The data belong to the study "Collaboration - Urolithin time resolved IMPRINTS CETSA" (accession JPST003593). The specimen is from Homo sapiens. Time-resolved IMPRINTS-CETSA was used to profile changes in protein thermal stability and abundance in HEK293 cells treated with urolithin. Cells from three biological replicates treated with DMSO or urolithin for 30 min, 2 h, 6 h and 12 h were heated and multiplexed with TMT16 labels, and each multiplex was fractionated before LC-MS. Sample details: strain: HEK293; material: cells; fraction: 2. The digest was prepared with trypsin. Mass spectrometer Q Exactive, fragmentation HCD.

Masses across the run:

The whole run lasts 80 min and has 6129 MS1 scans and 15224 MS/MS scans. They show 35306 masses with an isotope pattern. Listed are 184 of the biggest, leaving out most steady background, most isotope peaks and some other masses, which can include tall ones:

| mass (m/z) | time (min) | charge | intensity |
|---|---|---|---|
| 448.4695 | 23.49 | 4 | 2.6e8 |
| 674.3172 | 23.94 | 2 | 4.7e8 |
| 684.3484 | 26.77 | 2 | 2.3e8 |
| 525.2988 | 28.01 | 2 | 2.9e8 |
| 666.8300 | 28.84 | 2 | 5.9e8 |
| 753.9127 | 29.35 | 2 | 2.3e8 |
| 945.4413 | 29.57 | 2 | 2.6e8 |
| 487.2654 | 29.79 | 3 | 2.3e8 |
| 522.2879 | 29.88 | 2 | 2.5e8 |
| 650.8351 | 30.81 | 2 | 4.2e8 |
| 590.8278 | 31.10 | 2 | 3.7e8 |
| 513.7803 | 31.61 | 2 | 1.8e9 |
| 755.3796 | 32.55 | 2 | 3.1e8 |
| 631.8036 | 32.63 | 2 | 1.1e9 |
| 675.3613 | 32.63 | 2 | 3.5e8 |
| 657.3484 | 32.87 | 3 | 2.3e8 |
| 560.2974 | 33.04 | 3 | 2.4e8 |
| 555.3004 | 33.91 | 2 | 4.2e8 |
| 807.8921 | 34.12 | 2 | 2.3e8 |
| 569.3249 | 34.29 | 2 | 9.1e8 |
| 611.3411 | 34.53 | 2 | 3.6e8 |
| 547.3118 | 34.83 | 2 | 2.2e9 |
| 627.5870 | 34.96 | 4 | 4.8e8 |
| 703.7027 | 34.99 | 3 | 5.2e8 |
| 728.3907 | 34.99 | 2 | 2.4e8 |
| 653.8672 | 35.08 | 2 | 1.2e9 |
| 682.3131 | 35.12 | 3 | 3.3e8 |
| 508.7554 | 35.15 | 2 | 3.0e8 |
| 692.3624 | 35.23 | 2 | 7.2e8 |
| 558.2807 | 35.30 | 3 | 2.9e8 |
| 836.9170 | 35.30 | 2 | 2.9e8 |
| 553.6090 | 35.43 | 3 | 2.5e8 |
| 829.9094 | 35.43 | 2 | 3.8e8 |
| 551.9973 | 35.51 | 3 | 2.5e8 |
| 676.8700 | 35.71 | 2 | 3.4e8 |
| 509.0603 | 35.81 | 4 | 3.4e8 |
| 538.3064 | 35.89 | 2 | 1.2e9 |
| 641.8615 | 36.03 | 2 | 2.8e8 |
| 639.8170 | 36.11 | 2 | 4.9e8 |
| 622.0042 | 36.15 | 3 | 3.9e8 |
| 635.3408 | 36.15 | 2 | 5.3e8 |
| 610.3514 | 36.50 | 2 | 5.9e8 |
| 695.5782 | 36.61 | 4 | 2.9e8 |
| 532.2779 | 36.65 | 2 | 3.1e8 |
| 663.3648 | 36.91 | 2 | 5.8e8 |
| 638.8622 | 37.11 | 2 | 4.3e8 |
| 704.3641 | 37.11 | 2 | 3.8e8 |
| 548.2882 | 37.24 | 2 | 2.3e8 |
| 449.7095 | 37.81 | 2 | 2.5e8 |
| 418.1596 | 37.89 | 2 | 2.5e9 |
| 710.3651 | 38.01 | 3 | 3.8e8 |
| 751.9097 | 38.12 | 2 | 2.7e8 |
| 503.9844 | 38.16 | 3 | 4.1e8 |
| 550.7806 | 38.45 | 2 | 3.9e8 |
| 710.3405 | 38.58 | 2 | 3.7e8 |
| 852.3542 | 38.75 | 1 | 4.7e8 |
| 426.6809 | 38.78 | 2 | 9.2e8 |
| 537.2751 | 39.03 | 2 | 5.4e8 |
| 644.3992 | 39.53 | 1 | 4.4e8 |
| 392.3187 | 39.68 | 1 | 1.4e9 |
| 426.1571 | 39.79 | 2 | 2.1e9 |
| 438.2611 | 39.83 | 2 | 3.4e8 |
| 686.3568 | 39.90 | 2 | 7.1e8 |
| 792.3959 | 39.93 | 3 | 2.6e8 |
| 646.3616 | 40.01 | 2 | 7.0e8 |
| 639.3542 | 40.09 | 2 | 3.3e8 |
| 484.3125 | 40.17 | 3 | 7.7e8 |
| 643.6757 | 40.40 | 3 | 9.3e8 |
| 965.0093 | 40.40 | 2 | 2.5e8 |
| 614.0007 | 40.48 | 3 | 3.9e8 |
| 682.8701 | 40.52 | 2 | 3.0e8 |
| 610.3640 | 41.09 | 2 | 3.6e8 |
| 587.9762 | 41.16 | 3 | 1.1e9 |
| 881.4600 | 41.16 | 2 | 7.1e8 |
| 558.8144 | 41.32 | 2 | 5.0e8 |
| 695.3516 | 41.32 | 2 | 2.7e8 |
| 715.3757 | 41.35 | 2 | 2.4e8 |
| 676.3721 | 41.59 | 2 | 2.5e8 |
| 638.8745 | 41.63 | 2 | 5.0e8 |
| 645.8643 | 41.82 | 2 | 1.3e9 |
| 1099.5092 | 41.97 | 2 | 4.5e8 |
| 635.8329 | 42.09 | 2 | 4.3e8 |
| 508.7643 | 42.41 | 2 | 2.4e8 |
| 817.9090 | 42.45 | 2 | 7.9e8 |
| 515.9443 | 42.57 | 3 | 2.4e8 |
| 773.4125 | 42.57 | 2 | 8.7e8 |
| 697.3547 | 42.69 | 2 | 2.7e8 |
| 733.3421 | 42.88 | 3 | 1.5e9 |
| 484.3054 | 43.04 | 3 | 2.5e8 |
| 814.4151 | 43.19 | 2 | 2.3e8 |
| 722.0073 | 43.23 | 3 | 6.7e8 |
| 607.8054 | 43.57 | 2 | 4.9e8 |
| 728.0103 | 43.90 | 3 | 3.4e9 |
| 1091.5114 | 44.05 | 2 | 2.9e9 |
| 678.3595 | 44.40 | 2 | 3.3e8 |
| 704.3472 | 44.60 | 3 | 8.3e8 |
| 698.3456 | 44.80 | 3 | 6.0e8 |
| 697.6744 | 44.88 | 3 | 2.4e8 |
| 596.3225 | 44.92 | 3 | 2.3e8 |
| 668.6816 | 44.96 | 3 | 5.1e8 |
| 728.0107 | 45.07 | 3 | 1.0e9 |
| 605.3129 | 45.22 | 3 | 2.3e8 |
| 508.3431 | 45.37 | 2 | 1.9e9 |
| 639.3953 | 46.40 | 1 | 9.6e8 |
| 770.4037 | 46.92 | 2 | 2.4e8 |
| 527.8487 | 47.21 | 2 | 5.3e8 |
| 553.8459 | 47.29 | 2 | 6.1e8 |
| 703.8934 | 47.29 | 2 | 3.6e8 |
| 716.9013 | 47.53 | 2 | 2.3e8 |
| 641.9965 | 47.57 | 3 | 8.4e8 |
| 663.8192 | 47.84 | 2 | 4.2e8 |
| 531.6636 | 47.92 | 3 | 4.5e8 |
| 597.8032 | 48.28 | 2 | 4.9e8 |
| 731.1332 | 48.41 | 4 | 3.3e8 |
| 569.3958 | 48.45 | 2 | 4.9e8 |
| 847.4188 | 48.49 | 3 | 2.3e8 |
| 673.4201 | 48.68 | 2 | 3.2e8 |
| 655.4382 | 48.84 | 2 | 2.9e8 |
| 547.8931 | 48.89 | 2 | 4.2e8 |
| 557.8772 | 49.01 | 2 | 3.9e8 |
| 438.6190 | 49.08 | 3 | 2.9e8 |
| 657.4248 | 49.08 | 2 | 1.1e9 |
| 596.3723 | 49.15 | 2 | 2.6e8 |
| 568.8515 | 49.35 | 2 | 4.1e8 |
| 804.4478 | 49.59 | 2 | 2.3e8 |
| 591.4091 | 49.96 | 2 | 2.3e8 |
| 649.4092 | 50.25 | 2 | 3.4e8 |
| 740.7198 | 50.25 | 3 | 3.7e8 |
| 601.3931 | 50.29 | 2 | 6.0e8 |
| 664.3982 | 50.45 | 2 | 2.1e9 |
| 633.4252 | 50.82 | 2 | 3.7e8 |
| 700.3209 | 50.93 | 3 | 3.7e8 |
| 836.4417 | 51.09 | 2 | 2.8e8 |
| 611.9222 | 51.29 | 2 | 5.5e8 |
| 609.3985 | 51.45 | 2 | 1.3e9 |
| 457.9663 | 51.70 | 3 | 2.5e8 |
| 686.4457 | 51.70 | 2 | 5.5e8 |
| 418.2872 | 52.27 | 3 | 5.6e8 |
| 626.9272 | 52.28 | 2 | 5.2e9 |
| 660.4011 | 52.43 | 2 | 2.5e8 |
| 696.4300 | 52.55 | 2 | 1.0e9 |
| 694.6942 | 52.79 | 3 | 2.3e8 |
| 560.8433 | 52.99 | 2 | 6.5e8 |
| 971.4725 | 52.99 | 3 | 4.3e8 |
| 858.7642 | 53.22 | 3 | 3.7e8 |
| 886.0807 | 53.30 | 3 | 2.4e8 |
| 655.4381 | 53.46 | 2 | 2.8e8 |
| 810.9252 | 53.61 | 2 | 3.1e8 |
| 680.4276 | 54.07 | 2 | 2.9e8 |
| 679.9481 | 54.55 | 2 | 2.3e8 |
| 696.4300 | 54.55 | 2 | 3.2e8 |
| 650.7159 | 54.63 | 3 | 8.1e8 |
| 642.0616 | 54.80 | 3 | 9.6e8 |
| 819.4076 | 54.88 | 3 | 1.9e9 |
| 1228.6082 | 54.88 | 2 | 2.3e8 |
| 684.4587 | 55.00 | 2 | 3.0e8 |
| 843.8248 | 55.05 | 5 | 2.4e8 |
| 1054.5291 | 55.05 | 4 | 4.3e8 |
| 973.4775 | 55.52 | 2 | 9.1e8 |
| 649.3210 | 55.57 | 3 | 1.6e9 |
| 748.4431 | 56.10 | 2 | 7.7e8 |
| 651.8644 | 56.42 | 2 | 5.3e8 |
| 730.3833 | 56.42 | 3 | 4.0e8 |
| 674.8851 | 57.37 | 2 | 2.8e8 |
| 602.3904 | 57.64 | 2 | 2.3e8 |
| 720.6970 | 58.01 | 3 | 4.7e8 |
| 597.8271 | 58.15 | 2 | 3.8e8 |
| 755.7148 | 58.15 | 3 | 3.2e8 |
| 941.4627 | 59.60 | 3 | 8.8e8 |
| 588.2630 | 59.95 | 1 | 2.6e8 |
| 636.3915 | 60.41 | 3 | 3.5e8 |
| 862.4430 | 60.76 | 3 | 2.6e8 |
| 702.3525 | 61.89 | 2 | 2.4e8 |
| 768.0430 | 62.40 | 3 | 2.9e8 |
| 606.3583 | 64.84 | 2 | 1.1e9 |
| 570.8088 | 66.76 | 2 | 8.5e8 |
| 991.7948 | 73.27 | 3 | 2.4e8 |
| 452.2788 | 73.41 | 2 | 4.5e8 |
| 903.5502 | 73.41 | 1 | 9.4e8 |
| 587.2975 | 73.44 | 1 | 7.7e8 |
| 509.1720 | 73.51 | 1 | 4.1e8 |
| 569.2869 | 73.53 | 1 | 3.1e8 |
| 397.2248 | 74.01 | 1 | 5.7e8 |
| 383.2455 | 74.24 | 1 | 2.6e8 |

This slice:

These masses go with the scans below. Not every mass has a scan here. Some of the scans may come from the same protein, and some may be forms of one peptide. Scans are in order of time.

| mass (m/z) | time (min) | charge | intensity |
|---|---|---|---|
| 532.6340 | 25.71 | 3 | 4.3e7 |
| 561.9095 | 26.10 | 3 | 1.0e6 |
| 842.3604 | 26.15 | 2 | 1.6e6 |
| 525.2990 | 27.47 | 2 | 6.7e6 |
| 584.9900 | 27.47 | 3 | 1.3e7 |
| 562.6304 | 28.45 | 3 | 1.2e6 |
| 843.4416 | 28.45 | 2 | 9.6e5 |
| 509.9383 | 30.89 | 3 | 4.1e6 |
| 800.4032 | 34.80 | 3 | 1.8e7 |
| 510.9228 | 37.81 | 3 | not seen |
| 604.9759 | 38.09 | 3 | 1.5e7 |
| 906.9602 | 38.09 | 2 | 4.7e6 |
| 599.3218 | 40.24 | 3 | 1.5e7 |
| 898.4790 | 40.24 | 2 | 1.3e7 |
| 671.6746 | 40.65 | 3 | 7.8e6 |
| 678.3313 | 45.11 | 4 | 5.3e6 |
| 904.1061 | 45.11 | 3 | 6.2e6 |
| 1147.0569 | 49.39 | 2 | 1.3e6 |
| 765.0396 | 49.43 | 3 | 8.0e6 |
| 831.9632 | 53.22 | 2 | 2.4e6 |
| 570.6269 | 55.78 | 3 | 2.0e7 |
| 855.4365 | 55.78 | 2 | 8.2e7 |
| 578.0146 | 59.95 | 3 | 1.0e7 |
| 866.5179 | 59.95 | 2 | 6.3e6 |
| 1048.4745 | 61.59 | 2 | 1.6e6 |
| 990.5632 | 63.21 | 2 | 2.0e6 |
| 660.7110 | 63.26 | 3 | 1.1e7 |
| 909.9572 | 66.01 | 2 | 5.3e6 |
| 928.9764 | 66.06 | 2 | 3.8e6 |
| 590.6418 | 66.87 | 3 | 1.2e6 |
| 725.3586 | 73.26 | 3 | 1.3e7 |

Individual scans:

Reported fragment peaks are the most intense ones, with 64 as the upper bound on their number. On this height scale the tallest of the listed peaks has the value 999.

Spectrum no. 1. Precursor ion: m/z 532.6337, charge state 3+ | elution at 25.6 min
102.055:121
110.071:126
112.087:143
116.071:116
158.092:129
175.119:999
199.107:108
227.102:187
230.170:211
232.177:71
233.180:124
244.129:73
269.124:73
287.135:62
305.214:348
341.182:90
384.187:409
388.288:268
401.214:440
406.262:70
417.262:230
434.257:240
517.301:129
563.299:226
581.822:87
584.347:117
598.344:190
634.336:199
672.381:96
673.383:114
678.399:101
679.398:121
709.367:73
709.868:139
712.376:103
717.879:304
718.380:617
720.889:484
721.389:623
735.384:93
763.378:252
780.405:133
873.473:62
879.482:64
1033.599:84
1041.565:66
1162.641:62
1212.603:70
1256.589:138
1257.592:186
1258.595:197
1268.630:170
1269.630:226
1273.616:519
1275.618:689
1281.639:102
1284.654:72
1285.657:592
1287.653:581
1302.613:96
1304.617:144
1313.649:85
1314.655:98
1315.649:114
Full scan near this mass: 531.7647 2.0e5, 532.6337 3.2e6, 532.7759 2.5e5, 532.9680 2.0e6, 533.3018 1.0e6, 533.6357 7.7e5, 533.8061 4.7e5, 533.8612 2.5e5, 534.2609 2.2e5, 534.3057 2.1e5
Identified fragments:
102.055 immonium E
112.087 immonium R-NH3
158.092 y1-NH3
175.119 y1
287.135 y2-NH3
305.214 intact tag
384.187 y3-NH3
401.214 y3
406.262 a1
417.262 y4 2+
434.257 b1
517.301 y6 2+
563.299 b2
581.822 y7 2+
598.344 b5 2+
634.336 b3
735.384 a4
763.378 b4
1033.599 y6
1162.641 y7
Best candidate: [+304.2071]-EEAEK[+304.2071]PER
Conf.: 0.99
Source protein: Glucosidase 2 subunit beta (PRKCSH, P14314)

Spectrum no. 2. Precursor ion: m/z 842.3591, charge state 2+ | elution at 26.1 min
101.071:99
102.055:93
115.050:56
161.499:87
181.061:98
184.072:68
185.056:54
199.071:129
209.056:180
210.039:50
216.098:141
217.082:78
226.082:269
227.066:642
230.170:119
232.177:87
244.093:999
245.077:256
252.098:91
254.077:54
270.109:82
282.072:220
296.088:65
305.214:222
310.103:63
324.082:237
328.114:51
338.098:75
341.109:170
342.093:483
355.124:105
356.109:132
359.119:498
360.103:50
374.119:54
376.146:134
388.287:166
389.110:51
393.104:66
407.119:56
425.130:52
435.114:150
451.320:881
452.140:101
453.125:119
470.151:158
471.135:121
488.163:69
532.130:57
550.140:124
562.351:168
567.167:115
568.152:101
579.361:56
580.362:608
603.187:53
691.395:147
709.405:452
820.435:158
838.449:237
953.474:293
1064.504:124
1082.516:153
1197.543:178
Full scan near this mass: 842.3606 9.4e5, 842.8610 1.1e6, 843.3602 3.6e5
Identified fragments:
101.071 immonium Q
102.055 immonium E
216.098 a2
217.082 DE-CO internal
226.082 b2-H2O
227.066 b2-NH3
244.093 b2
245.077 DE internal
305.214 intact tag
341.109 b3-H2O
342.093 b3-NH3
356.109 EDE-H2O internal
359.119 b3
360.103 DED internal
374.119 EDE internal
451.320 y1
470.151 b4-NH3
488.163 DQDE internal
562.351 y2-H2O
580.362 y2
691.395 y3-H2O
709.405 y3
820.435 y4-H2O
838.449 y4
953.474 y5
1064.504 y6-H2O
1082.516 y6
1197.543 y7
Best candidate: DQDQDEDEEEK[+304.2071]
Conf.: 0.99
Source protein: General transcription factor IIF subunit 1 (GTF2F1, P35269)

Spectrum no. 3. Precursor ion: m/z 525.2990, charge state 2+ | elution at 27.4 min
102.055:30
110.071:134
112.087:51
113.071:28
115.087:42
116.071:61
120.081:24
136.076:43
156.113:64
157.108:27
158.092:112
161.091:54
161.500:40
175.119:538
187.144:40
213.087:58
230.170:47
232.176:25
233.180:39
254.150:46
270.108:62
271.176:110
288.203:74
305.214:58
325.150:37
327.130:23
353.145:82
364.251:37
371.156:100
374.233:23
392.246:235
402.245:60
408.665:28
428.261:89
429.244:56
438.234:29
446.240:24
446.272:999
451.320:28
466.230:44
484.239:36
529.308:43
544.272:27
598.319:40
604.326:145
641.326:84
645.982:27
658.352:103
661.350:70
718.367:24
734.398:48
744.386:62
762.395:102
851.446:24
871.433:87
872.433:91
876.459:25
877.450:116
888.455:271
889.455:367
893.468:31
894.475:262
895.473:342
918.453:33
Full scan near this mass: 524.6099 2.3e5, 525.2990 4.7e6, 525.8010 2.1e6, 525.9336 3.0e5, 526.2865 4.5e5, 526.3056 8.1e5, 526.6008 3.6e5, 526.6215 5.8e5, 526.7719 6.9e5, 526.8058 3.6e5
Identified fragments:
112.087 immonium R-NH3
157.108 y1-H2O
158.092 y1-NH3
175.119 y1
213.087 PN[+0.9840] internal
270.108 PN[+0.9840]G internal
271.176 y2-NH3
288.203 y2
305.214 intact tag
364.251 a1
371.156 PN[+0.9840]GT internal
392.246 b1
428.261 y4-H2O
429.244 y4-NH3
446.272 y4
484.239 PN[+0.9840]GTI internal
544.272 y5-NH3
604.326 b3
641.326 y6-NH3
658.352 y6
661.350 b4
734.398 a5
744.386 b5-H2O
762.395 b5
Best candidate: [+304.2071]-SPN[+0.9840]GTIR
Conf.: 0.99
Source protein: Isocitrate dehydrogenase [NADP], mitochondrial (IDH2, P48735) (or a close relative)

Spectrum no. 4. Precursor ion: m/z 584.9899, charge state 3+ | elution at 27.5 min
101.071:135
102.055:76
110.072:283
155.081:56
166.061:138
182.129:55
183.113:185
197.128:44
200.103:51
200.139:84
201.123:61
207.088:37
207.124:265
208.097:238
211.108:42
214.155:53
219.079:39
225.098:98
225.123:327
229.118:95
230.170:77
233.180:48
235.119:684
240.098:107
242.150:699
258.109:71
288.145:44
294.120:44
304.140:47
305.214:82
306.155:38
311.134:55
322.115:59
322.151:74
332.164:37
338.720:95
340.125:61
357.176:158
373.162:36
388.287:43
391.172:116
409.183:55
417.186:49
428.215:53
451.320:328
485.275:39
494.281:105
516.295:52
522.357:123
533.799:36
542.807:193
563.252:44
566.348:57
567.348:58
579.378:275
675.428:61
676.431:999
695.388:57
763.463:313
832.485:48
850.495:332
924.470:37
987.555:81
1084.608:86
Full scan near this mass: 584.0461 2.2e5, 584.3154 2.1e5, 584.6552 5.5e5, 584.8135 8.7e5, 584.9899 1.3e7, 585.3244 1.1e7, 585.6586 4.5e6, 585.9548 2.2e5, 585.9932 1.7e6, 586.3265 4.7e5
Identified fragments:
101.071 immonium Q
102.055 immonium E
110.072 immonium H
155.081 PG internal
200.103 QA internal
201.123 VE-CO internal
207.088 HS-H2O internal
207.124 PH-CO internal
211.108 VE-H2O internal
214.155 a2
225.098 HS internal
225.123 b2-NH3
229.118 VE internal
235.119 PH internal
240.098 EQ-H2O internal
242.150 b2
258.109 EQ internal
304.140 PHS-H2O internal
305.214 intact tag
306.155 APH internal
322.151 PHS internal
338.720 y4 2+
357.176 QVE internal
409.183 PHSS internal
428.215 VEQA internal
451.320 y1
485.275 y7-H2O 2+
494.281 y7 2+
522.357 y2
533.799 y8-H2O 2+
542.807 y8 2+
579.378 y3
676.431 y4
763.463 y5
832.485 y6-H2O
850.495 y6
987.555 y7
1084.608 y8
Best candidate: LQVEQAPHSSPGAK[+304.2071]
Conf.: 0.99
Source protein: Guanosine-3',5'-bis(diphosphate) 3'-pyrophosphohydrolase MESH1 (HDDC3, Q8N4P3)

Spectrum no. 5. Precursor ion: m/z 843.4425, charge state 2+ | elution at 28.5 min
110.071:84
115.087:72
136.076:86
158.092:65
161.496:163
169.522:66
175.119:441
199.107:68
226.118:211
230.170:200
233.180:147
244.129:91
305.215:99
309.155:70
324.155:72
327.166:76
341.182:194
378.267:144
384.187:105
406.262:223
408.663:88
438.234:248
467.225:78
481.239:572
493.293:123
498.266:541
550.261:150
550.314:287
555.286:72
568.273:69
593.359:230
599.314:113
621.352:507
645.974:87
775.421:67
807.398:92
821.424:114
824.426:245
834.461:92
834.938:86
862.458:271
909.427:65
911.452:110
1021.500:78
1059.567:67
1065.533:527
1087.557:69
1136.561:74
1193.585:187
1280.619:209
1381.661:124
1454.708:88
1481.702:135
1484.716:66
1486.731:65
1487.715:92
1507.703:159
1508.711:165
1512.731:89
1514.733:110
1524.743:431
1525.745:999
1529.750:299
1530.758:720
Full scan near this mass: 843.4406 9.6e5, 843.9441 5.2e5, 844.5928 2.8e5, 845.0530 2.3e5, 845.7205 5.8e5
Identified fragments:
158.092 y1-NH3
175.119 y1
199.107 TP internal
226.118 PQ internal
305.215 intact tag
309.155 PQT-H2O internal
324.155 PPE internal
327.166 PQT internal
378.267 a1
384.187 y3-NH3
406.262 b1
467.225 PGSPQ internal
481.239 y4-NH3
493.293 b2
498.266 y4
550.314 b3
568.273 PGSPQT internal
593.359 a4
599.314 y5
621.352 b4
775.421 b6
807.398 y7-NH3
824.426 y7
834.461 a7
862.458 b7
911.452 y8
1065.533 y10
1136.561 y11
1193.585 y12
1280.619 y13
Best candidate: [+304.2071]-TSGAPGSPQTPPER
Conf.: 0.99
Source protein: Protein HEXIM2 (HEXIM2, Q96MH2)

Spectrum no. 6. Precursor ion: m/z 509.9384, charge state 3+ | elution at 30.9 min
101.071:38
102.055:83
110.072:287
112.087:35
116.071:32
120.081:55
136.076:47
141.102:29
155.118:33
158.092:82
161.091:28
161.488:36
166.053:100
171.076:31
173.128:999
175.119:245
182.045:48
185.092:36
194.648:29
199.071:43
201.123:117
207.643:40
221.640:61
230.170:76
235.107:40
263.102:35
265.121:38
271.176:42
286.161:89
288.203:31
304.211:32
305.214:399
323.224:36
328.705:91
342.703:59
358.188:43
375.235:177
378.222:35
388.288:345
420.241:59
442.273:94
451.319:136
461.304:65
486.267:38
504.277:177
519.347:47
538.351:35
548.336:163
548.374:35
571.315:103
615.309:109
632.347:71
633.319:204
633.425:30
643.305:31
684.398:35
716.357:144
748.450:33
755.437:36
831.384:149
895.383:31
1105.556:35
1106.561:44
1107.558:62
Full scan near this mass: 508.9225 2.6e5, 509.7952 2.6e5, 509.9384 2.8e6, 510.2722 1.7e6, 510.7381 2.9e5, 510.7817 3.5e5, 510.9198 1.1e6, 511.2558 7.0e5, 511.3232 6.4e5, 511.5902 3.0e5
Identified fragments:
102.055 immonium E
112.087 immonium R-NH3
158.092 y1-NH3
173.128 a2
175.119 y1
201.123 b2
271.176 y2-NH3
288.203 y2
305.214 intact tag
375.235 y3
486.267 y4-H2O
504.277 y4
615.309 y5-H2O
633.319 y5
633.425 b3
716.357 y6-CH4SO
748.450 b4
831.384 y7-CH4SO
895.383 y7
Best candidate: SLK[+304.2071]DM[+15.9949]EESIR
Conf.: 0.99
Source protein: Glucosidase 2 subunit beta (PRKCSH, P14314)

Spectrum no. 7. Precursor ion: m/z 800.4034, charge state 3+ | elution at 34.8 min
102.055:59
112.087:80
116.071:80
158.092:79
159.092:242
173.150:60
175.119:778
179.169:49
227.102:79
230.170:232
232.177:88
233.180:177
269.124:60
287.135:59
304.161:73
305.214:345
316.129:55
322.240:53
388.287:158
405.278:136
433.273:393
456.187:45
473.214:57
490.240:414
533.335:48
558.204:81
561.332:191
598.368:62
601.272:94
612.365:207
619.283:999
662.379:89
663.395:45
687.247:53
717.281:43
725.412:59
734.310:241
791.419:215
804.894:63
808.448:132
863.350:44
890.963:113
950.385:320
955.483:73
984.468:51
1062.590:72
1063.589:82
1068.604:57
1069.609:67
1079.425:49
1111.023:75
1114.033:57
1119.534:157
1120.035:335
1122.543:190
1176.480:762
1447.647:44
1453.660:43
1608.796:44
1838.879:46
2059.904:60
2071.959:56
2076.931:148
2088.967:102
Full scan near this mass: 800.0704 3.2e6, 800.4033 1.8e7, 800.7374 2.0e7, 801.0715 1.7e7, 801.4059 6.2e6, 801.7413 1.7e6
Identified fragments:
102.055 immonium E
112.087 immonium R-NH3
158.092 y1-NH3
159.092 immonium W
175.119 y1
227.102 PE internal
287.135 y2-NH3
304.161 y2
305.214 intact tag
316.129 EW internal
405.278 a1
433.273 b1
473.214 y3-NH3
490.240 y3
533.335 a2
558.204 PESED internal
561.332 b2
601.272 y4-H2O
612.365 b5 2+
619.283 y4
662.379 b3
663.395 TEK[+304.2071] internal
687.247 PESEDE internal
717.281 y5-NH3
725.412 b7 2+
734.310 y5
791.419 b4
804.894 y10 2+
863.350 y6
890.963 b10 2+
950.385 y7
955.483 b11 2+
1079.425 y8
1176.480 y9
1838.879 y12
Best candidate: [+304.2071]-QQTEK[+304.2071]PESEDEWER
Conf.: 0.99
Source protein: Pre-mRNA-splicing factor ATP-dependent RNA helicase DHX16 (DHX16, O60231)

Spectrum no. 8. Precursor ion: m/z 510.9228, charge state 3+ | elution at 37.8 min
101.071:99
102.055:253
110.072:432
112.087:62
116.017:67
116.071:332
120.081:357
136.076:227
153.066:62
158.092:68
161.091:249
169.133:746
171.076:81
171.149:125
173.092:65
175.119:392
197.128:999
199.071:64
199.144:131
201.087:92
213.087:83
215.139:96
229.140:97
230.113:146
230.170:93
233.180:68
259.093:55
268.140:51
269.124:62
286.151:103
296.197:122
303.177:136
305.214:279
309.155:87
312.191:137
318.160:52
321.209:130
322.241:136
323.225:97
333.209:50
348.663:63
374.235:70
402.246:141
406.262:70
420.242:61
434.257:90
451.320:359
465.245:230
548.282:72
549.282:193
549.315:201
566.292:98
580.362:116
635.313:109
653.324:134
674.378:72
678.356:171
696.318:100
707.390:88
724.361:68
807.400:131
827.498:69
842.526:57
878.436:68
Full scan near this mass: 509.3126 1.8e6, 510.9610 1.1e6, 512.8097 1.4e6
Identified fragments:
101.071 immonium Q
102.055 immonium E
112.087 immonium R-NH3
120.081 immonium F
158.092 y1-NH3
175.119 y1
286.151 y2-NH3
303.177 y2
305.214 intact tag
402.246 y3
465.245 b1
548.282 b2-H2O
549.315 y4
566.292 b2
635.313 b3-H2O
653.324 b3
678.356 y5
724.361 b4
807.400 y6
878.436 y7
Best candidate: [+304.2071]-C[+57.0215]TSAEEFVQR
Conf.: 0.99
Source protein: Pre-mRNA-splicing factor ATP-dependent RNA helicase DHX16 (DHX16, O60231)

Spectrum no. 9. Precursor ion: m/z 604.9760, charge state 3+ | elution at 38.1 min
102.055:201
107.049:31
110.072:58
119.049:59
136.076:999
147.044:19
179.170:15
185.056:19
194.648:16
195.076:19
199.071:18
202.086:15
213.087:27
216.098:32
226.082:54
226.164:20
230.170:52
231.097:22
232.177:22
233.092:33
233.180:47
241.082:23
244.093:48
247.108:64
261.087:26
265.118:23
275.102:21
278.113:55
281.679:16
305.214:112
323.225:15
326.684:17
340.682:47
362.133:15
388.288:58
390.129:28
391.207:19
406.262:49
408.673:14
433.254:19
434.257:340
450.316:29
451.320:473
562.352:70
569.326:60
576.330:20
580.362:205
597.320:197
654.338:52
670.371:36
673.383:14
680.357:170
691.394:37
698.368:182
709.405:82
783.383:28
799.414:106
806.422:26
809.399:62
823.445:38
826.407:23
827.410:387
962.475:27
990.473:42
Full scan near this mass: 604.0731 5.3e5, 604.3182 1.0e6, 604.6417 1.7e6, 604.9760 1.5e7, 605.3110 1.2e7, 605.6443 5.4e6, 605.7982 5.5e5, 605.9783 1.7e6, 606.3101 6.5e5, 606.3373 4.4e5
Identified fragments:
102.055 immonium E
136.076 immonium Y
213.087 TE-H2O internal
216.098 NE-CO internal
226.082 NE-H2O internal
226.164 y1 2+
231.097 TE internal
244.093 NE internal
247.108 YT-H2O internal
265.118 YT internal
278.113 YN internal
281.679 y2-H2O 2+
305.214 intact tag
406.262 a1
434.257 b1
451.320 y1
562.352 y2-H2O
569.326 a2
580.362 y2
597.320 b2
670.371 a3
680.357 b3-H2O
691.394 y3-H2O
698.368 b3
709.405 y3
799.414 a4
806.422 y4-NH3
809.399 b4-H2O
823.445 y4
827.410 b4
962.475 a5
990.473 b5
Best candidate: [+304.2071]-EYTEYNEEK[+304.2071]
Conf.: 0.99
Source protein: STAM-binding protein (STAMBP, O95630)

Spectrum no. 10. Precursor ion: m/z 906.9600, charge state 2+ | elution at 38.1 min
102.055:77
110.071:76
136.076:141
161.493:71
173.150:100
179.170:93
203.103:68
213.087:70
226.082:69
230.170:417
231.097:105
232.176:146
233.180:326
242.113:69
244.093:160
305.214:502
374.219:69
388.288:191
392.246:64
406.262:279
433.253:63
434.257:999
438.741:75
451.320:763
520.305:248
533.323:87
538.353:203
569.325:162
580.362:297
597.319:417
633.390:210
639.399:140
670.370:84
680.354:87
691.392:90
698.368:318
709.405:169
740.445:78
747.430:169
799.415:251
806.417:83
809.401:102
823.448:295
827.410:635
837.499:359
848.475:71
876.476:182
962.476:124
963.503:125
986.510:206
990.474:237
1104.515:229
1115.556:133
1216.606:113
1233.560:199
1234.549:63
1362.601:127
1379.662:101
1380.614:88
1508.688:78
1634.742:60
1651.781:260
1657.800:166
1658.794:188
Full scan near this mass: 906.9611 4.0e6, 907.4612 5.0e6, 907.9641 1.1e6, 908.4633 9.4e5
The same neutral mass as scan 9, in a different charge state and at about the same time. Shared peaks include scan 9's b2, b3, b4, b5, y1, y2, y3 and y4.
Identified fragments:
102.055 immonium E
136.076 immonium Y
203.103 TE-CO internal
213.087 TE-H2O internal
226.082 NE-H2O internal
231.097 TE internal
244.093 NE internal
305.214 intact tag
406.262 a1
434.257 b1
451.320 y1
569.325 a2
580.362 y2
597.319 b2
670.370 a3
680.354 b3-H2O
691.392 y3-H2O
698.368 b3
709.405 y3
799.415 a4
806.417 y4-NH3
809.401 b4-H2O
823.448 y4
827.410 b4
962.476 a5
986.510 y5
990.474 b5
1104.515 b6
1115.556 y6
1216.606 y7
1233.560 b7
1362.601 b8
1379.662 y8
Best candidate: [+304.2071]-EYTEYNEEK[+304.2071]
Conf.: 0.99
Source protein: STAM-binding protein (STAMBP, O95630)

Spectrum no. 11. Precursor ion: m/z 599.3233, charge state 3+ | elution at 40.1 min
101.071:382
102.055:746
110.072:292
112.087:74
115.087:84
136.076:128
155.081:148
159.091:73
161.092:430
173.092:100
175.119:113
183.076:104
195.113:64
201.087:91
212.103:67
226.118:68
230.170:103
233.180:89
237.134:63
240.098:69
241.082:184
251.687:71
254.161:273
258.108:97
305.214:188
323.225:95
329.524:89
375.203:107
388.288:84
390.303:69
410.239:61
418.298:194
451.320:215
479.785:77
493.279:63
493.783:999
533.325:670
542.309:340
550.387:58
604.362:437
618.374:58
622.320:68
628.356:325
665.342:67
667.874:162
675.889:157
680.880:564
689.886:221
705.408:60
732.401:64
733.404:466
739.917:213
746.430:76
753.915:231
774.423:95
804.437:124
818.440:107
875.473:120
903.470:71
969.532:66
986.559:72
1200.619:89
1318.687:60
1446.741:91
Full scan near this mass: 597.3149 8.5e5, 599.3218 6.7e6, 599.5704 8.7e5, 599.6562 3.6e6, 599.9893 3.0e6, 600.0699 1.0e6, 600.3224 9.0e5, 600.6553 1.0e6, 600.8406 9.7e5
Identified fragments:
101.071 immonium Q
102.055 immonium E
112.087 immonium R-NH3
161.092 y2
173.092 AE-CO internal
183.076 AE-H2O internal
195.113 PP internal
201.087 AE internal
240.098 QE-H2O internal
254.161 PR internal
258.108 QE internal
305.214 intact tag
390.303 a1
418.298 b1
493.783 b6 2+
533.325 b2
542.309 b7 2+
604.362 b3
680.880 b10-H2O 2+
689.886 b10 2+
705.408 a4
733.404 b4
753.915 b11 2+
818.440 b12 2+
969.532 b6-NH3
986.559 b6
Best candidate: [+304.2071]-LDAEPRPPPTQEAA
Conf.: 0.99
Source protein: Phenylalanine--tRNA ligase alpha subunit (FARSA, Q9Y285)

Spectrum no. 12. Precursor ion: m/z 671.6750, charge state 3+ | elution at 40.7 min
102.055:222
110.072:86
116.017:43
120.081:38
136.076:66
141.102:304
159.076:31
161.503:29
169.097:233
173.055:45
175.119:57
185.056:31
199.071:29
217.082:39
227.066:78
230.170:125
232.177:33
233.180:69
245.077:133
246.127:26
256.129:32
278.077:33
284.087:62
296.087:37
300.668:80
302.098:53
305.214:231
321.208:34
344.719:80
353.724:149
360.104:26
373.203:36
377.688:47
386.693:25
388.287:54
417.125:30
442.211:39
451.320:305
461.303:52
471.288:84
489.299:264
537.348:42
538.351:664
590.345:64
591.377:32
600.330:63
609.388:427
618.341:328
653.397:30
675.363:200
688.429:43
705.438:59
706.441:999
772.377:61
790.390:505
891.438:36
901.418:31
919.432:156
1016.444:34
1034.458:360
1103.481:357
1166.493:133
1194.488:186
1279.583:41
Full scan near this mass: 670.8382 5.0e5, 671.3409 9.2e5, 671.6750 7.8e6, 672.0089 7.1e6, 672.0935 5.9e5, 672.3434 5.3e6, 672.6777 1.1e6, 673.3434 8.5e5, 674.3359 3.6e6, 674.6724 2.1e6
Identified fragments:
102.055 immonium E
141.102 PA-CO internal
159.076 AS internal
169.097 PA internal
173.055 GD internal
199.071 SE-H2O internal
217.082 SE internal
227.066 DE-H2O internal
245.077 DE internal
256.129 PAS internal
284.087 EGD-H2O internal
302.098 EGD internal
305.214 intact tag
344.719 y4-H2O 2+
353.724 y4 2+
360.104 DED internal
417.125 GDED internal
442.211 C[+57.0215]LPA internal
451.320 y1
461.303 a2
471.288 b2-H2O
489.299 b2
538.351 y2
590.345 a3
591.377 y3-H2O
600.330 b3-H2O
609.388 y3
618.341 b3
675.363 b4
688.429 y4-H2O
706.441 y4
772.377 b5-H2O
790.390 b5
891.438 a6
901.418 b6-H2O
919.432 b6
1016.444 b7-H2O
1034.458 b7
1166.493 a8
1194.488 b8
Best candidate: [+304.2071]-PSEGDEDC[+57.0215]LPASK[+304.2071]
Conf.: 0.99
Source protein: Ribonuclease P protein subunit p30 (RPP30, P78346)

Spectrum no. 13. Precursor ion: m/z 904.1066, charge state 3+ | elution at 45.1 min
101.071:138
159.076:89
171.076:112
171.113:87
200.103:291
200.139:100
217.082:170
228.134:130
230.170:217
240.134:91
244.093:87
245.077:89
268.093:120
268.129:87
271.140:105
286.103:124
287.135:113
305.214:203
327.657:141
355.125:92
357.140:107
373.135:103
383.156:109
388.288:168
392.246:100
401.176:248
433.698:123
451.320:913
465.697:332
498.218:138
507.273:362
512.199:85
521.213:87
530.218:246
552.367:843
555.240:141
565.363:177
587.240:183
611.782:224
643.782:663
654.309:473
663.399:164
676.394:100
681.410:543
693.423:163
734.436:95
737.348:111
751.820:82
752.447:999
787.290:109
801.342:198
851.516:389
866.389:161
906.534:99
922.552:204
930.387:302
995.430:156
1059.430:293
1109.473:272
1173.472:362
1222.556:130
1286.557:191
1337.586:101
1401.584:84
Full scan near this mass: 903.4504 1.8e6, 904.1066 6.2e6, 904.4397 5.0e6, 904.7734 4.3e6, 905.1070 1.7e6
Identified fragments:
101.071 immonium Q
159.076 SA internal
171.113 AV internal
200.103 AQ internal
200.139 NI-CO internal
217.082 DT internal
228.134 NI internal
244.093 EN internal
271.140 AQA internal
287.135 SAQ internal
305.214 intact tag
355.125 EEN-H2O internal
373.135 EEN internal
392.246 b1
451.320 y1
507.273 b2
552.367 y2
654.309 b3
663.399 y3-H2O
681.410 y3
734.436 y4-H2O
737.348 b4-CH4SO
752.447 y4
801.342 b4
851.516 y5
866.389 b5-CH4SO
922.552 y6
930.387 b5
995.430 b6-CH4SO
1059.430 b6
1109.473 b7-CH4SO
1173.472 b7
1222.556 b8-CH4SO
1286.557 b8
1337.586 b9-CH4SO
1401.584 b9
Best candidate: [+304.2071]-SDM[+15.9949]M[+15.9949]EENIDTSAQAVAETK[+304.2071]
Conf.: 0.99
Source protein: High mobility group nucleosome-binding domain-containing protein 5 (HMGN5, P82970)

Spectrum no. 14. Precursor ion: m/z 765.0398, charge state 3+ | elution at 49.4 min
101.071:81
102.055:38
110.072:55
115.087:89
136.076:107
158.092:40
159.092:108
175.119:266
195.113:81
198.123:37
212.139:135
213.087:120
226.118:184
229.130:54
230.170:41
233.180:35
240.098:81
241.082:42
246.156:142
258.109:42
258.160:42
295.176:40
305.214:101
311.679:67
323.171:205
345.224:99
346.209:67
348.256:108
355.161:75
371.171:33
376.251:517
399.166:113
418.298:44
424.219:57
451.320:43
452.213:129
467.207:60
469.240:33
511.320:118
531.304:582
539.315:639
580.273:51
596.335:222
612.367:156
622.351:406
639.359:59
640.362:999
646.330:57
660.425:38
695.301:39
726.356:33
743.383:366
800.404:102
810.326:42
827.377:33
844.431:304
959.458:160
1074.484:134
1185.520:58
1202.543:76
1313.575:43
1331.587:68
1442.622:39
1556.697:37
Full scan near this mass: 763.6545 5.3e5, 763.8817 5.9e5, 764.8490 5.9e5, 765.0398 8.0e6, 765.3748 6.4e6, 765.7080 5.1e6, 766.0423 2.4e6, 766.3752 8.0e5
Identified fragments:
101.071 immonium Q
102.055 immonium E
136.076 immonium Y
158.092 y1-NH3
159.092 immonium W
175.119 y1
195.113 PP internal
198.123 PQ-CO internal
213.087 PD internal
226.118 PQ internal
229.130 y2-NH3
240.098 QE-H2O internal
246.156 y2
258.109 QE internal
305.214 intact tag
323.171 PPQ internal
345.224 y3
348.256 a1
355.161 PQE internal
376.251 b1
399.166 PDW internal
424.219 TPPQ internal
452.213 PPQE internal
511.320 a2
531.304 y4
539.315 b2
580.273 PPQEQ internal
612.367 a3
622.351 b3-H2O
640.362 b3
646.330 y5
695.301 PPQEQD internal
726.356 y6-NH3
743.383 y6
827.377 y14 2+
844.431 y7
959.458 y8
1074.484 y9
1185.520 y10-NH3
1202.543 y10
1313.575 y11-H2O
1331.587 y11
1442.622 y12-NH3
1556.697 y13
Best candidate: [+304.2071]-AYTPPQEQDDTPDWVAR
Conf.: 0.99
Source protein: Amidophosphoribosyltransferase (PPAT, Q06203)

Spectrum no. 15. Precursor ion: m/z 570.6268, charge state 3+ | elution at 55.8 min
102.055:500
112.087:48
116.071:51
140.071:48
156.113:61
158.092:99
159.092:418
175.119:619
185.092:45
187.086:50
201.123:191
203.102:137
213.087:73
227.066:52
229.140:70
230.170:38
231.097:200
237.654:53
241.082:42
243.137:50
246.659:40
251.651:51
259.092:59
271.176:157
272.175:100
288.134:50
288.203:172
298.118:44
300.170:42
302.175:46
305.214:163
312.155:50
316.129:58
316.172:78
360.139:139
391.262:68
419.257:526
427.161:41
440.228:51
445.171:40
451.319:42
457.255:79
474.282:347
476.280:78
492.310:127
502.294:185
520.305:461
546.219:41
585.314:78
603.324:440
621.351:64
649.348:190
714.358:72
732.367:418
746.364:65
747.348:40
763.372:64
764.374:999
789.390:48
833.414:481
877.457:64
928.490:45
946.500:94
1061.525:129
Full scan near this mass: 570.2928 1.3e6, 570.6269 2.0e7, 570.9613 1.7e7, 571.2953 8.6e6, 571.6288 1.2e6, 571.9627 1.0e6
Identified fragments:
102.055 immonium E
112.087 immonium R-NH3
158.092 y1-NH3
159.092 immonium W
175.119 y1
203.102 TE-CO internal
213.087 TE-H2O internal
231.097 TE internal
241.082 EE-H2O internal
259.092 EE internal
271.176 y2-NH3
272.175 WL-CO internal
288.134 EW-CO internal
288.203 y2
298.118 EW-H2O internal
300.170 WL internal
305.214 intact tag
316.129 EW internal
360.139 TEE internal
391.262 a1
419.257 b1
427.161 EEW-H2O internal
445.171 EEW internal
457.255 y3-NH3
474.282 y3
492.310 a2
502.294 b2-H2O
520.305 b2
546.219 TEEW internal
585.314 y4-H2O
603.324 y4
621.351 a3
649.348 b3
714.358 y5-H2O
732.367 y5
746.364 b4-H2O
747.348 b4-NH3
764.374 b4
833.414 y6
877.457 b5
928.490 y7-H2O
946.500 y7
1061.525 y8
Best candidate: [+304.2071]-NTEDLTEEWLR
Conf.: 0.99
Source protein: Glia maturation factor beta (GMFB, P60983)

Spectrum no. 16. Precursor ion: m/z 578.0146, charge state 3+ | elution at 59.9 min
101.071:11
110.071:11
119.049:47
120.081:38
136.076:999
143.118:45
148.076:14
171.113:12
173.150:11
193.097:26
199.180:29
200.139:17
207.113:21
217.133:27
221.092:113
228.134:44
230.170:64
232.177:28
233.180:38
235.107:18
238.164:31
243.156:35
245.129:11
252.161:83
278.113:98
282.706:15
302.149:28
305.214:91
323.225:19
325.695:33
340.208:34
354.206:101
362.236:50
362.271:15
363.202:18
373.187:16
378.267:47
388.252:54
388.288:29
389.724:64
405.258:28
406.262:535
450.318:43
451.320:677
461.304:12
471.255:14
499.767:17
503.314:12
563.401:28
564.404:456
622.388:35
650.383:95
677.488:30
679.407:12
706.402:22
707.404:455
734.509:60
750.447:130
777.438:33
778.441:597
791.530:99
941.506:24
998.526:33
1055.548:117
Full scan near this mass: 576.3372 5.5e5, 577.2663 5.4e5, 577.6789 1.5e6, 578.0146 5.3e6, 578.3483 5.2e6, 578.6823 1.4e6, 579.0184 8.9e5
Identified fragments:
120.081 immonium F
136.076 immonium Y
143.118 GL-CO internal
171.113 GL internal
193.097 YG-CO internal
207.113 AY-CO internal
217.133 PF-CO internal
221.092 YG internal
228.134 GGL internal
235.107 AY internal
245.129 PF internal
278.113 YGG internal
282.706 y2 2+
302.149 PFG internal
305.214 intact tag
373.187 PFGA internal
378.267 a1
406.262 b1
451.320 y1
503.314 b2
564.404 y2
622.388 a3
650.383 b3
677.488 y3
679.407 a4
707.404 b4
734.509 y4
750.447 a5
778.441 b5
791.530 y5
941.506 b6
998.526 b7
1055.548 b8
Best candidate: [+304.2071]-TPFGAYGGLLK[+304.2071]
Conf.: 0.99
Source protein: 3-ketoacyl-CoA thiolase, mitochondrial (ACAA2, P42765)

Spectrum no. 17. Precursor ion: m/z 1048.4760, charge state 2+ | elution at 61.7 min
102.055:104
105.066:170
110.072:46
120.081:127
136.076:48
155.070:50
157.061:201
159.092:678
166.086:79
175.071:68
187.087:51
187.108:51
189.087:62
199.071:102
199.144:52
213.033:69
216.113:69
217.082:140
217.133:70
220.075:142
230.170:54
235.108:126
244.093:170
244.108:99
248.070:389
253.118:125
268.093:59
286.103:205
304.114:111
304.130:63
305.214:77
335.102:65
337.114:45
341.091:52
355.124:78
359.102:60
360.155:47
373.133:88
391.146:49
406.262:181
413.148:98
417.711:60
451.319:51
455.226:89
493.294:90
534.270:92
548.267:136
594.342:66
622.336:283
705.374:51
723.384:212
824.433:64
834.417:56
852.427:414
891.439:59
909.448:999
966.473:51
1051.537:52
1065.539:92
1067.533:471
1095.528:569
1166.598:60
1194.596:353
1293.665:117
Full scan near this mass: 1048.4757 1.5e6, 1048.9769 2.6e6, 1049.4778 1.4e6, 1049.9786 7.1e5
Identified fragments:
102.055 immonium E
120.081 immonium F
157.061 SS-H2O internal
159.092 immonium W
166.086 y1
175.071 SS internal
187.108 VS internal
189.087 SE-CO internal
199.071 SE-H2O internal
199.144 VV internal
216.113 GW-CO internal
217.082 SE internal
220.075 SC[+57.0215]-CO internal
235.108 y2-H2O
244.108 GW internal
248.070 SC[+57.0215] internal
253.118 y2
286.103 SSE-H2O internal
304.114 SSE internal
305.214 intact tag
335.102 SC[+57.0215]S internal
391.146 SSES internal
406.262 b1
413.148 y3
493.294 b2
594.342 a3
622.336 b3
705.374 b4-H2O
723.384 b4
824.433 a5
834.417 b5-H2O
852.427 b5
891.439 b6-H2O
909.448 b6
1067.533 a7
1095.528 b7
1166.598 a8
1194.596 b8
1293.665 b9
Best candidate: [+304.2071]-TSETEGWVVSSESC[+57.0215]SF
Conf.: 0.99
Source protein: Amidophosphoribosyltransferase (PPAT, Q06203)

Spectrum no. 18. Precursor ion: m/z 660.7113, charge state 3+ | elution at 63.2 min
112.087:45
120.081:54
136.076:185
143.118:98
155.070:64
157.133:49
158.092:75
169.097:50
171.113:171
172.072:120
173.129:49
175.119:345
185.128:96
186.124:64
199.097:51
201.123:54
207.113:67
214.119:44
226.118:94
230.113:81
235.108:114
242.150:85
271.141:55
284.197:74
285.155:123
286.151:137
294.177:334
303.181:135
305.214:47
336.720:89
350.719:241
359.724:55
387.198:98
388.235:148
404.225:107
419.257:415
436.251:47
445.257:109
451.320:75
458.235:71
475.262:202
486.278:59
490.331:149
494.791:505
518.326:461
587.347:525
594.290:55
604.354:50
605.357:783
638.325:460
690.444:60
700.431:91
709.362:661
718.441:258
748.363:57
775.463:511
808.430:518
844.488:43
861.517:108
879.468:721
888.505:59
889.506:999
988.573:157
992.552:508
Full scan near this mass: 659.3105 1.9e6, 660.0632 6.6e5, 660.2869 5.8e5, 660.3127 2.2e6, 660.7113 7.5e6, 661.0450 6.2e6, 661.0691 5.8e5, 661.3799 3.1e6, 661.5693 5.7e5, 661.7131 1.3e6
Identified fragments:
112.087 immonium R-NH3
136.076 immonium Y
143.118 LG-CO internal
157.133 LA-CO internal
158.092 y1-NH3
171.113 LG internal
172.072 GN internal
173.129 SL-CO internal
175.119 y1
185.128 LA internal
186.124 NV-CO internal
201.123 SL internal
207.113 AY-CO internal
214.119 NV internal
230.113 TQ internal
235.108 AY internal
242.150 AVA internal
271.141 GNV internal
284.197 VLA internal
285.155 LGN internal
286.151 y2-NH3
303.181 y2
305.214 intact tag
387.198 y3-NH3
404.225 y3
419.257 b1
458.235 y4-NH3
475.262 y4
490.331 a2
518.326 b2
587.347 b3-H2O
605.357 b3
638.325 y5
690.444 a4
700.431 b4-H2O
709.362 y6
718.441 b4
775.463 b5
808.430 y7
861.517 a6
879.468 y8
889.506 b6
988.573 b7
992.552 y9
Best candidate: [+304.2071]-NVSLGNVLAVAYATQR
Conf.: 0.99
Source protein: Dipeptidyl peptidase 3 (DPP3, Q9NY33)

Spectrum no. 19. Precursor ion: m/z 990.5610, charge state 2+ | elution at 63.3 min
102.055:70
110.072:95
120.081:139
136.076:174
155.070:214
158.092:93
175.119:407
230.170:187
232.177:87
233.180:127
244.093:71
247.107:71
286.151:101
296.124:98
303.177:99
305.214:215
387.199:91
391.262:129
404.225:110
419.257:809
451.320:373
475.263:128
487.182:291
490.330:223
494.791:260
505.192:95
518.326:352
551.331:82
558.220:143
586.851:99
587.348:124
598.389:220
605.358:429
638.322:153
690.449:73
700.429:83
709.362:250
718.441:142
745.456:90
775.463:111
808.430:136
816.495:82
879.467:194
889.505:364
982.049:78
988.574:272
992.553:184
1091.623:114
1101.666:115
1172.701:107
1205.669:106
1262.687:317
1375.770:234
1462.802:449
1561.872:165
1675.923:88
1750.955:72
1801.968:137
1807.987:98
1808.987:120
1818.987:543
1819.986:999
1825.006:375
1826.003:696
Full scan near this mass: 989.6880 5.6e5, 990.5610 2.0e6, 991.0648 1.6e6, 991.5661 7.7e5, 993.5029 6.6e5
The same neutral mass as scan 18, in a different charge state and at about the same time. Shared peaks include scan 18's y2, y3, y4, y5, y6, y7, y8 and y9.
Identified fragments:
136.076 immonium Y
158.092 y1-NH3
175.119 y1
286.151 y2-NH3
303.177 y2
305.214 intact tag
387.199 y3-NH3
391.262 a1
404.225 y3
419.257 b1
475.263 y4
490.330 a2
518.326 b2
587.348 b3-H2O
605.358 b3
638.322 y5
690.449 a4
700.429 b4-H2O
709.362 y6
718.441 b4
775.463 b5
808.430 y7
879.467 y8
889.505 b6
982.049 prec-NH3 2+
988.574 b7
992.553 y9
1091.623 y10
1101.666 b8
1172.701 b9
1205.669 y11
1262.687 y12
1375.770 y13
1462.802 y14
1561.872 y15
Best candidate: [+304.2071]-NVSLGNVLAVAYATQR
Conf.: 0.99
Source protein: Dipeptidyl peptidase 3 (DPP3, Q9NY33)

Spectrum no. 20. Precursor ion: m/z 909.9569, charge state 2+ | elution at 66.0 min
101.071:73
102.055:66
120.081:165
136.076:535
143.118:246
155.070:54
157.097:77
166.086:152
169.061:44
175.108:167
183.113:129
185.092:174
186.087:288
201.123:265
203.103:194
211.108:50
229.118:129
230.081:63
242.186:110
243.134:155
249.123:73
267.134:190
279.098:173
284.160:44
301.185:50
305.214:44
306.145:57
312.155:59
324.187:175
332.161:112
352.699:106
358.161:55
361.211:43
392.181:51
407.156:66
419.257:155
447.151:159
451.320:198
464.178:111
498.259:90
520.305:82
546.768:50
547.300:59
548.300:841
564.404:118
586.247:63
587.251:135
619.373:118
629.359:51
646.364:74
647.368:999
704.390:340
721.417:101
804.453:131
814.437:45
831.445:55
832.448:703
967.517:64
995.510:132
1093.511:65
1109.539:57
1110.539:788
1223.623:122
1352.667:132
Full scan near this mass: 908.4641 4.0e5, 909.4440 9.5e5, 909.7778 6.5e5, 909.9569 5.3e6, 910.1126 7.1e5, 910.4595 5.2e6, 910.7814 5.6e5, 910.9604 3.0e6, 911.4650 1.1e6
Identified fragments:
101.071 immonium Q
102.055 immonium E
120.081 immonium F
136.076 immonium Y
157.097 VG internal
166.086 y1
175.108 TT-CO internal
183.113 VT-H2O internal
185.092 TT-H2O internal
186.087 GQ internal
201.123 VT internal
203.103 TT internal
211.108 EV-H2O internal
229.118 EV internal
243.134 LE internal
249.123 y2-H2O
267.134 y2
279.098 YD internal
305.214 intact tag
358.161 DLE internal
392.181 YDL internal
407.156 QYD internal
419.257 b1
464.178 GQYD internal
520.305 a2
548.300 b2
619.373 a3
629.359 b3-H2O
647.368 b3
704.390 b4
804.453 a5
814.437 b5-H2O
832.448 b5
967.517 a6
995.510 b6
1093.511 b7-NH3
1110.539 b7
1223.623 b8
1352.667 b9
Best candidate: [+304.2071]-NEVGQYDLEVTTF
Conf.: 0.99
Source protein: Cullin-5 (CUL5, Q93034)

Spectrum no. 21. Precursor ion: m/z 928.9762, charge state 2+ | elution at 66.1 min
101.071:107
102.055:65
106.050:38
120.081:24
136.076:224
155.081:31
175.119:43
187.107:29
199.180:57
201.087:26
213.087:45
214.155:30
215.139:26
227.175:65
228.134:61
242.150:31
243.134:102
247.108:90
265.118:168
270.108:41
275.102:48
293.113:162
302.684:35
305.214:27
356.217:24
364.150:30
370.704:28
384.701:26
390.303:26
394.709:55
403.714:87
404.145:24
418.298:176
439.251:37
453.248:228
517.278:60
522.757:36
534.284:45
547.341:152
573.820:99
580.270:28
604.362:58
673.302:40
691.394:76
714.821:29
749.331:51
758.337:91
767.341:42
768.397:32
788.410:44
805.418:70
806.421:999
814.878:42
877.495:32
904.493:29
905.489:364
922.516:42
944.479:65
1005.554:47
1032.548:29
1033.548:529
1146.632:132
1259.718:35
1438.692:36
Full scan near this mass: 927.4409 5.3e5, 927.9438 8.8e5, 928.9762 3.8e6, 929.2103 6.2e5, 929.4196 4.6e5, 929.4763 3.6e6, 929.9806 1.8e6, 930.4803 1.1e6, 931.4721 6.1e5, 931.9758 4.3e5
Identified fragments:
101.071 immonium Q
102.055 immonium E
106.050 y1
136.076 immonium Y
199.180 LL-CO internal
201.087 EA internal
214.155 QL-CO internal
215.139 LE-CO internal
227.175 LL internal
228.134 VQ internal
242.150 QL internal
243.134 LE internal
265.118 EY-CO internal
275.102 EY-H2O internal
293.113 EY internal
305.214 intact tag
356.217 LLE internal
364.150 YEA internal
390.303 a1
418.298 b1
547.341 b2
604.362 b3
691.394 b4
788.410 b5-H2O
806.421 b5
877.495 a6
905.489 b6
1005.554 a7
1033.548 b7
1146.632 b8
1259.718 b9
Best candidate: [+304.2071]-LEGSDVQLLEYEAS
Conf.: 0.99
Source protein: Dipeptidyl peptidase 3 (DPP3, Q9NY33)

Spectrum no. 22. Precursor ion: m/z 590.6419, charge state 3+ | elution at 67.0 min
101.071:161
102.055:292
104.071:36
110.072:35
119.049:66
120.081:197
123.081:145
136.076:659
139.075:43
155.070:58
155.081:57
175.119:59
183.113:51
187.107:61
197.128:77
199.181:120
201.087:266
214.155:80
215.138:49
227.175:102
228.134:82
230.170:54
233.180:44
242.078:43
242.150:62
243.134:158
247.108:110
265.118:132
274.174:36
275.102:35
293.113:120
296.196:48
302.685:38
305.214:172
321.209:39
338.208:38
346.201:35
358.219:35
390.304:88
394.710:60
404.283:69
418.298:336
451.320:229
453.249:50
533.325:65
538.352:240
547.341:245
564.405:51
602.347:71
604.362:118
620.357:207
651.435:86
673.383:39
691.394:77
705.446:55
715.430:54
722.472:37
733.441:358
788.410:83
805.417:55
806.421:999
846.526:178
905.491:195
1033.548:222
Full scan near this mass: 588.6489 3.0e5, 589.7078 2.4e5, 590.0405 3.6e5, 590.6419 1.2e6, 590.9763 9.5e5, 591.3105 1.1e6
Relative to scan 21, the neutral mass is about 87.03 Da lighter. Recurring here: that scan's b1, b2, b3, b4, b5, b6 and b7.
Identified fragments:
101.071 immonium Q
102.055 immonium E
136.076 immonium Y
199.181 LL-CO internal
201.087 y2-H2O
214.155 QL-CO internal
215.138 LE-CO internal
227.175 LL internal
228.134 VQ internal
242.150 QL internal
243.134 LE internal
265.118 EY-CO internal
275.102 EY-H2O internal
293.113 EY internal
305.214 intact tag
390.304 a1
418.298 b1
547.341 b2
604.362 b3
673.383 b4-H2O
691.394 b4
788.410 b5-H2O
806.421 b5
905.491 b6
1033.548 b7
Best candidate: [+304.2071]-LEGSDVQLLEYEA
Conf.: 0.99
Source protein: Dipeptidyl peptidase 3 (DPP3, Q9NY33)

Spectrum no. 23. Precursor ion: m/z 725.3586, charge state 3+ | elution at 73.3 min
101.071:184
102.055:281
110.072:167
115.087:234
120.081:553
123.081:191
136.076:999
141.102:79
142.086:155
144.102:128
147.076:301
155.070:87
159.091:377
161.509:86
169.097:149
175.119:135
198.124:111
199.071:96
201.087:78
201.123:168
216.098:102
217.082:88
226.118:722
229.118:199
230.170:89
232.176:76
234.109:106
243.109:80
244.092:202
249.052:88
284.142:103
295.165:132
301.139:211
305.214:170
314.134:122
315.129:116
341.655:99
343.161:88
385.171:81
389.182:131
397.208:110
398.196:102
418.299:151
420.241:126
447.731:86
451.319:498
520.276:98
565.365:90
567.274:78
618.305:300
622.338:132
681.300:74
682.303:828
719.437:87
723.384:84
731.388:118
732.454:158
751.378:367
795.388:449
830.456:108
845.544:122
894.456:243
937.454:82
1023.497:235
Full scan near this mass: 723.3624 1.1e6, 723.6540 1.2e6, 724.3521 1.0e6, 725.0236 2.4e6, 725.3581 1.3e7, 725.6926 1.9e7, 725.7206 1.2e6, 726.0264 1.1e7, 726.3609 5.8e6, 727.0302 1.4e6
Identified fragments:
101.071 immonium Q
102.055 immonium E
120.081 immonium F
136.076 immonium Y
295.165 y2
305.214 intact tag
315.129 NEA internal
343.161 EVN internal
389.182 PQY internal
420.241 b1
520.276 y4
567.274 b2
618.305 b3-CH4SO
682.303 b3
731.388 b4-CH4SO
795.388 b4
830.456 b5-CH4SO
894.456 b5
1023.497 b6
Best candidate: [+304.2071]-DM[+15.9949]DLVEVNEAFAPQYL
Conf.: 0.99
Source protein: 3-ketoacyl-CoA thiolase, mitochondrial (ACAA2, P42765)

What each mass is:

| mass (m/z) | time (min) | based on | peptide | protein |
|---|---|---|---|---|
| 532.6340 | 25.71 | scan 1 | [+304.2071]-EEAEK[+304.2071]PER | PRKCSH |
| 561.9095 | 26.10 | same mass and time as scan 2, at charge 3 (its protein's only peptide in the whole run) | DQDQDEDEEEK[+304.2071] | GTF2F1 (rests on one peptide) |
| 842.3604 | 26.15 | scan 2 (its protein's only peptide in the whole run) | DQDQDEDEEEK[+304.2071] | GTF2F1 (rests on one peptide) |
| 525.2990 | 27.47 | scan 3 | [+304.2071]-SPN[+0.9840]GTIR | IDH2 (or a close relative) |
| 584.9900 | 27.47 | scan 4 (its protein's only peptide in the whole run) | LQVEQAPHSSPGAK[+304.2071] | HDDC3 (rests on one peptide) |
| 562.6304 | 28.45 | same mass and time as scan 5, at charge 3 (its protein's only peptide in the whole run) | [+304.2071]-TSGAPGSPQTPPER | HEXIM2 (rests on one peptide) |
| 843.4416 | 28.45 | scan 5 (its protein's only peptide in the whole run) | [+304.2071]-TSGAPGSPQTPPER | HEXIM2 (rests on one peptide) |
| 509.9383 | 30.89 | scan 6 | SLK[+304.2071]DM[+15.9949]EESIR | PRKCSH |
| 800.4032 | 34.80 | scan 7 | [+304.2071]-QQTEK[+304.2071]PESEDEWER | DHX16 |
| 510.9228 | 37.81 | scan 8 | [+304.2071]-C[+57.0215]TSAEEFVQR | DHX16 |
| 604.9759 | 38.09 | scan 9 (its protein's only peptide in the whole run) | [+304.2071]-EYTEYNEEK[+304.2071] | STAMBP (rests on one peptide) |
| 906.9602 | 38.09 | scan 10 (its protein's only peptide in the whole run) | [+304.2071]-EYTEYNEEK[+304.2071] | STAMBP (rests on one peptide) |
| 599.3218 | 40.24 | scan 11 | [+304.2071]-LDAEPRPPPTQEAA | FARSA |
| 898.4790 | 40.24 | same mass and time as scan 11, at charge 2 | [+304.2071]-LDAEPRPPPTQEAA | FARSA |
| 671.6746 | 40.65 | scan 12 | [+304.2071]-PSEGDEDC[+57.0215]LPASK[+304.2071] | RPP30 |
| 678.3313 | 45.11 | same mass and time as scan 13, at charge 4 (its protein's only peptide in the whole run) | [+304.2071]-SDM[+15.9949]M[+15.9949]EENIDTSAQAVAETK[+304.2071] | HMGN5 (rests on one peptide) |
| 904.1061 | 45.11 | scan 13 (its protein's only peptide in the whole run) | [+304.2071]-SDM[+15.9949]M[+15.9949]EENIDTSAQAVAETK[+304.2071] | HMGN5 (rests on one peptide) |
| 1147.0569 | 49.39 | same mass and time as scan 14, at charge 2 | [+304.2071]-AYTPPQEQDDTPDWVAR | PPAT |
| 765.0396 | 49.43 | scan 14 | [+304.2071]-AYTPPQEQDDTPDWVAR | PPAT |
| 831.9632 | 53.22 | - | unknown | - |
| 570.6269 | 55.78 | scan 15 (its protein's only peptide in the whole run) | [+304.2071]-NTEDLTEEWLR | GMFB (rests on one peptide) |
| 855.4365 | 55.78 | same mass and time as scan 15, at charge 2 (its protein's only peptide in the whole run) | [+304.2071]-NTEDLTEEWLR | GMFB (rests on one peptide) |
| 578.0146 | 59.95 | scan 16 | [+304.2071]-TPFGAYGGLLK[+304.2071] | ACAA2 |
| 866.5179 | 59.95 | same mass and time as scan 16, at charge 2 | [+304.2071]-TPFGAYGGLLK[+304.2071] | ACAA2 |
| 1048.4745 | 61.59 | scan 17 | [+304.2071]-TSETEGWVVSSESC[+57.0215]SF | PPAT |
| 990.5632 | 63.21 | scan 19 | [+304.2071]-NVSLGNVLAVAYATQR | DPP3 |
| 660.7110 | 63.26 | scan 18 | [+304.2071]-NVSLGNVLAVAYATQR | DPP3 |
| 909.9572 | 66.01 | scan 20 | [+304.2071]-NEVGQYDLEVTTF | CUL5 |
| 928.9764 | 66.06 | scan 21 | [+304.2071]-LEGSDVQLLEYEAS | DPP3 |
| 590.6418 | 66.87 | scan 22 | [+304.2071]-LEGSDVQLLEYEA | DPP3 |
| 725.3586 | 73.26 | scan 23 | [+304.2071]-DM[+15.9949]DLVEVNEAFAPQYL | ACAA2 |

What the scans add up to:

- Scans 1 and 6: 2 peptides of Glucosidase 2 subunit beta (PRKCSH, P14314). These scans cover residues 181-188 and 383-392 of its 528 residues.
- Scans 7 and 8: 2 peptides of Pre-mRNA-splicing factor ATP-dependent RNA helicase DHX16 (DHX16, O60231). These scans cover residues 37-46 and 153-166 of its 1041 residues.
- Scans 14 and 17: 2 peptides of Amidophosphoribosyltransferase (PPAT, Q06203). These scans cover residues 156-172 and 224-239 of its 517 residues.
- Scans 16 and 23: 2 peptides of 3-ketoacyl-CoA thiolase, mitochondrial (ACAA2, P42765). These scans cover residues 15-25 and 313-328 of its 397 residues.
- Scans 18, 19, 21 and 22: 3 peptides of Dipeptidyl peptidase 3 (DPP3, Q9NY33). These scans cover residues 406-421 and 679-692 of its 737 residues.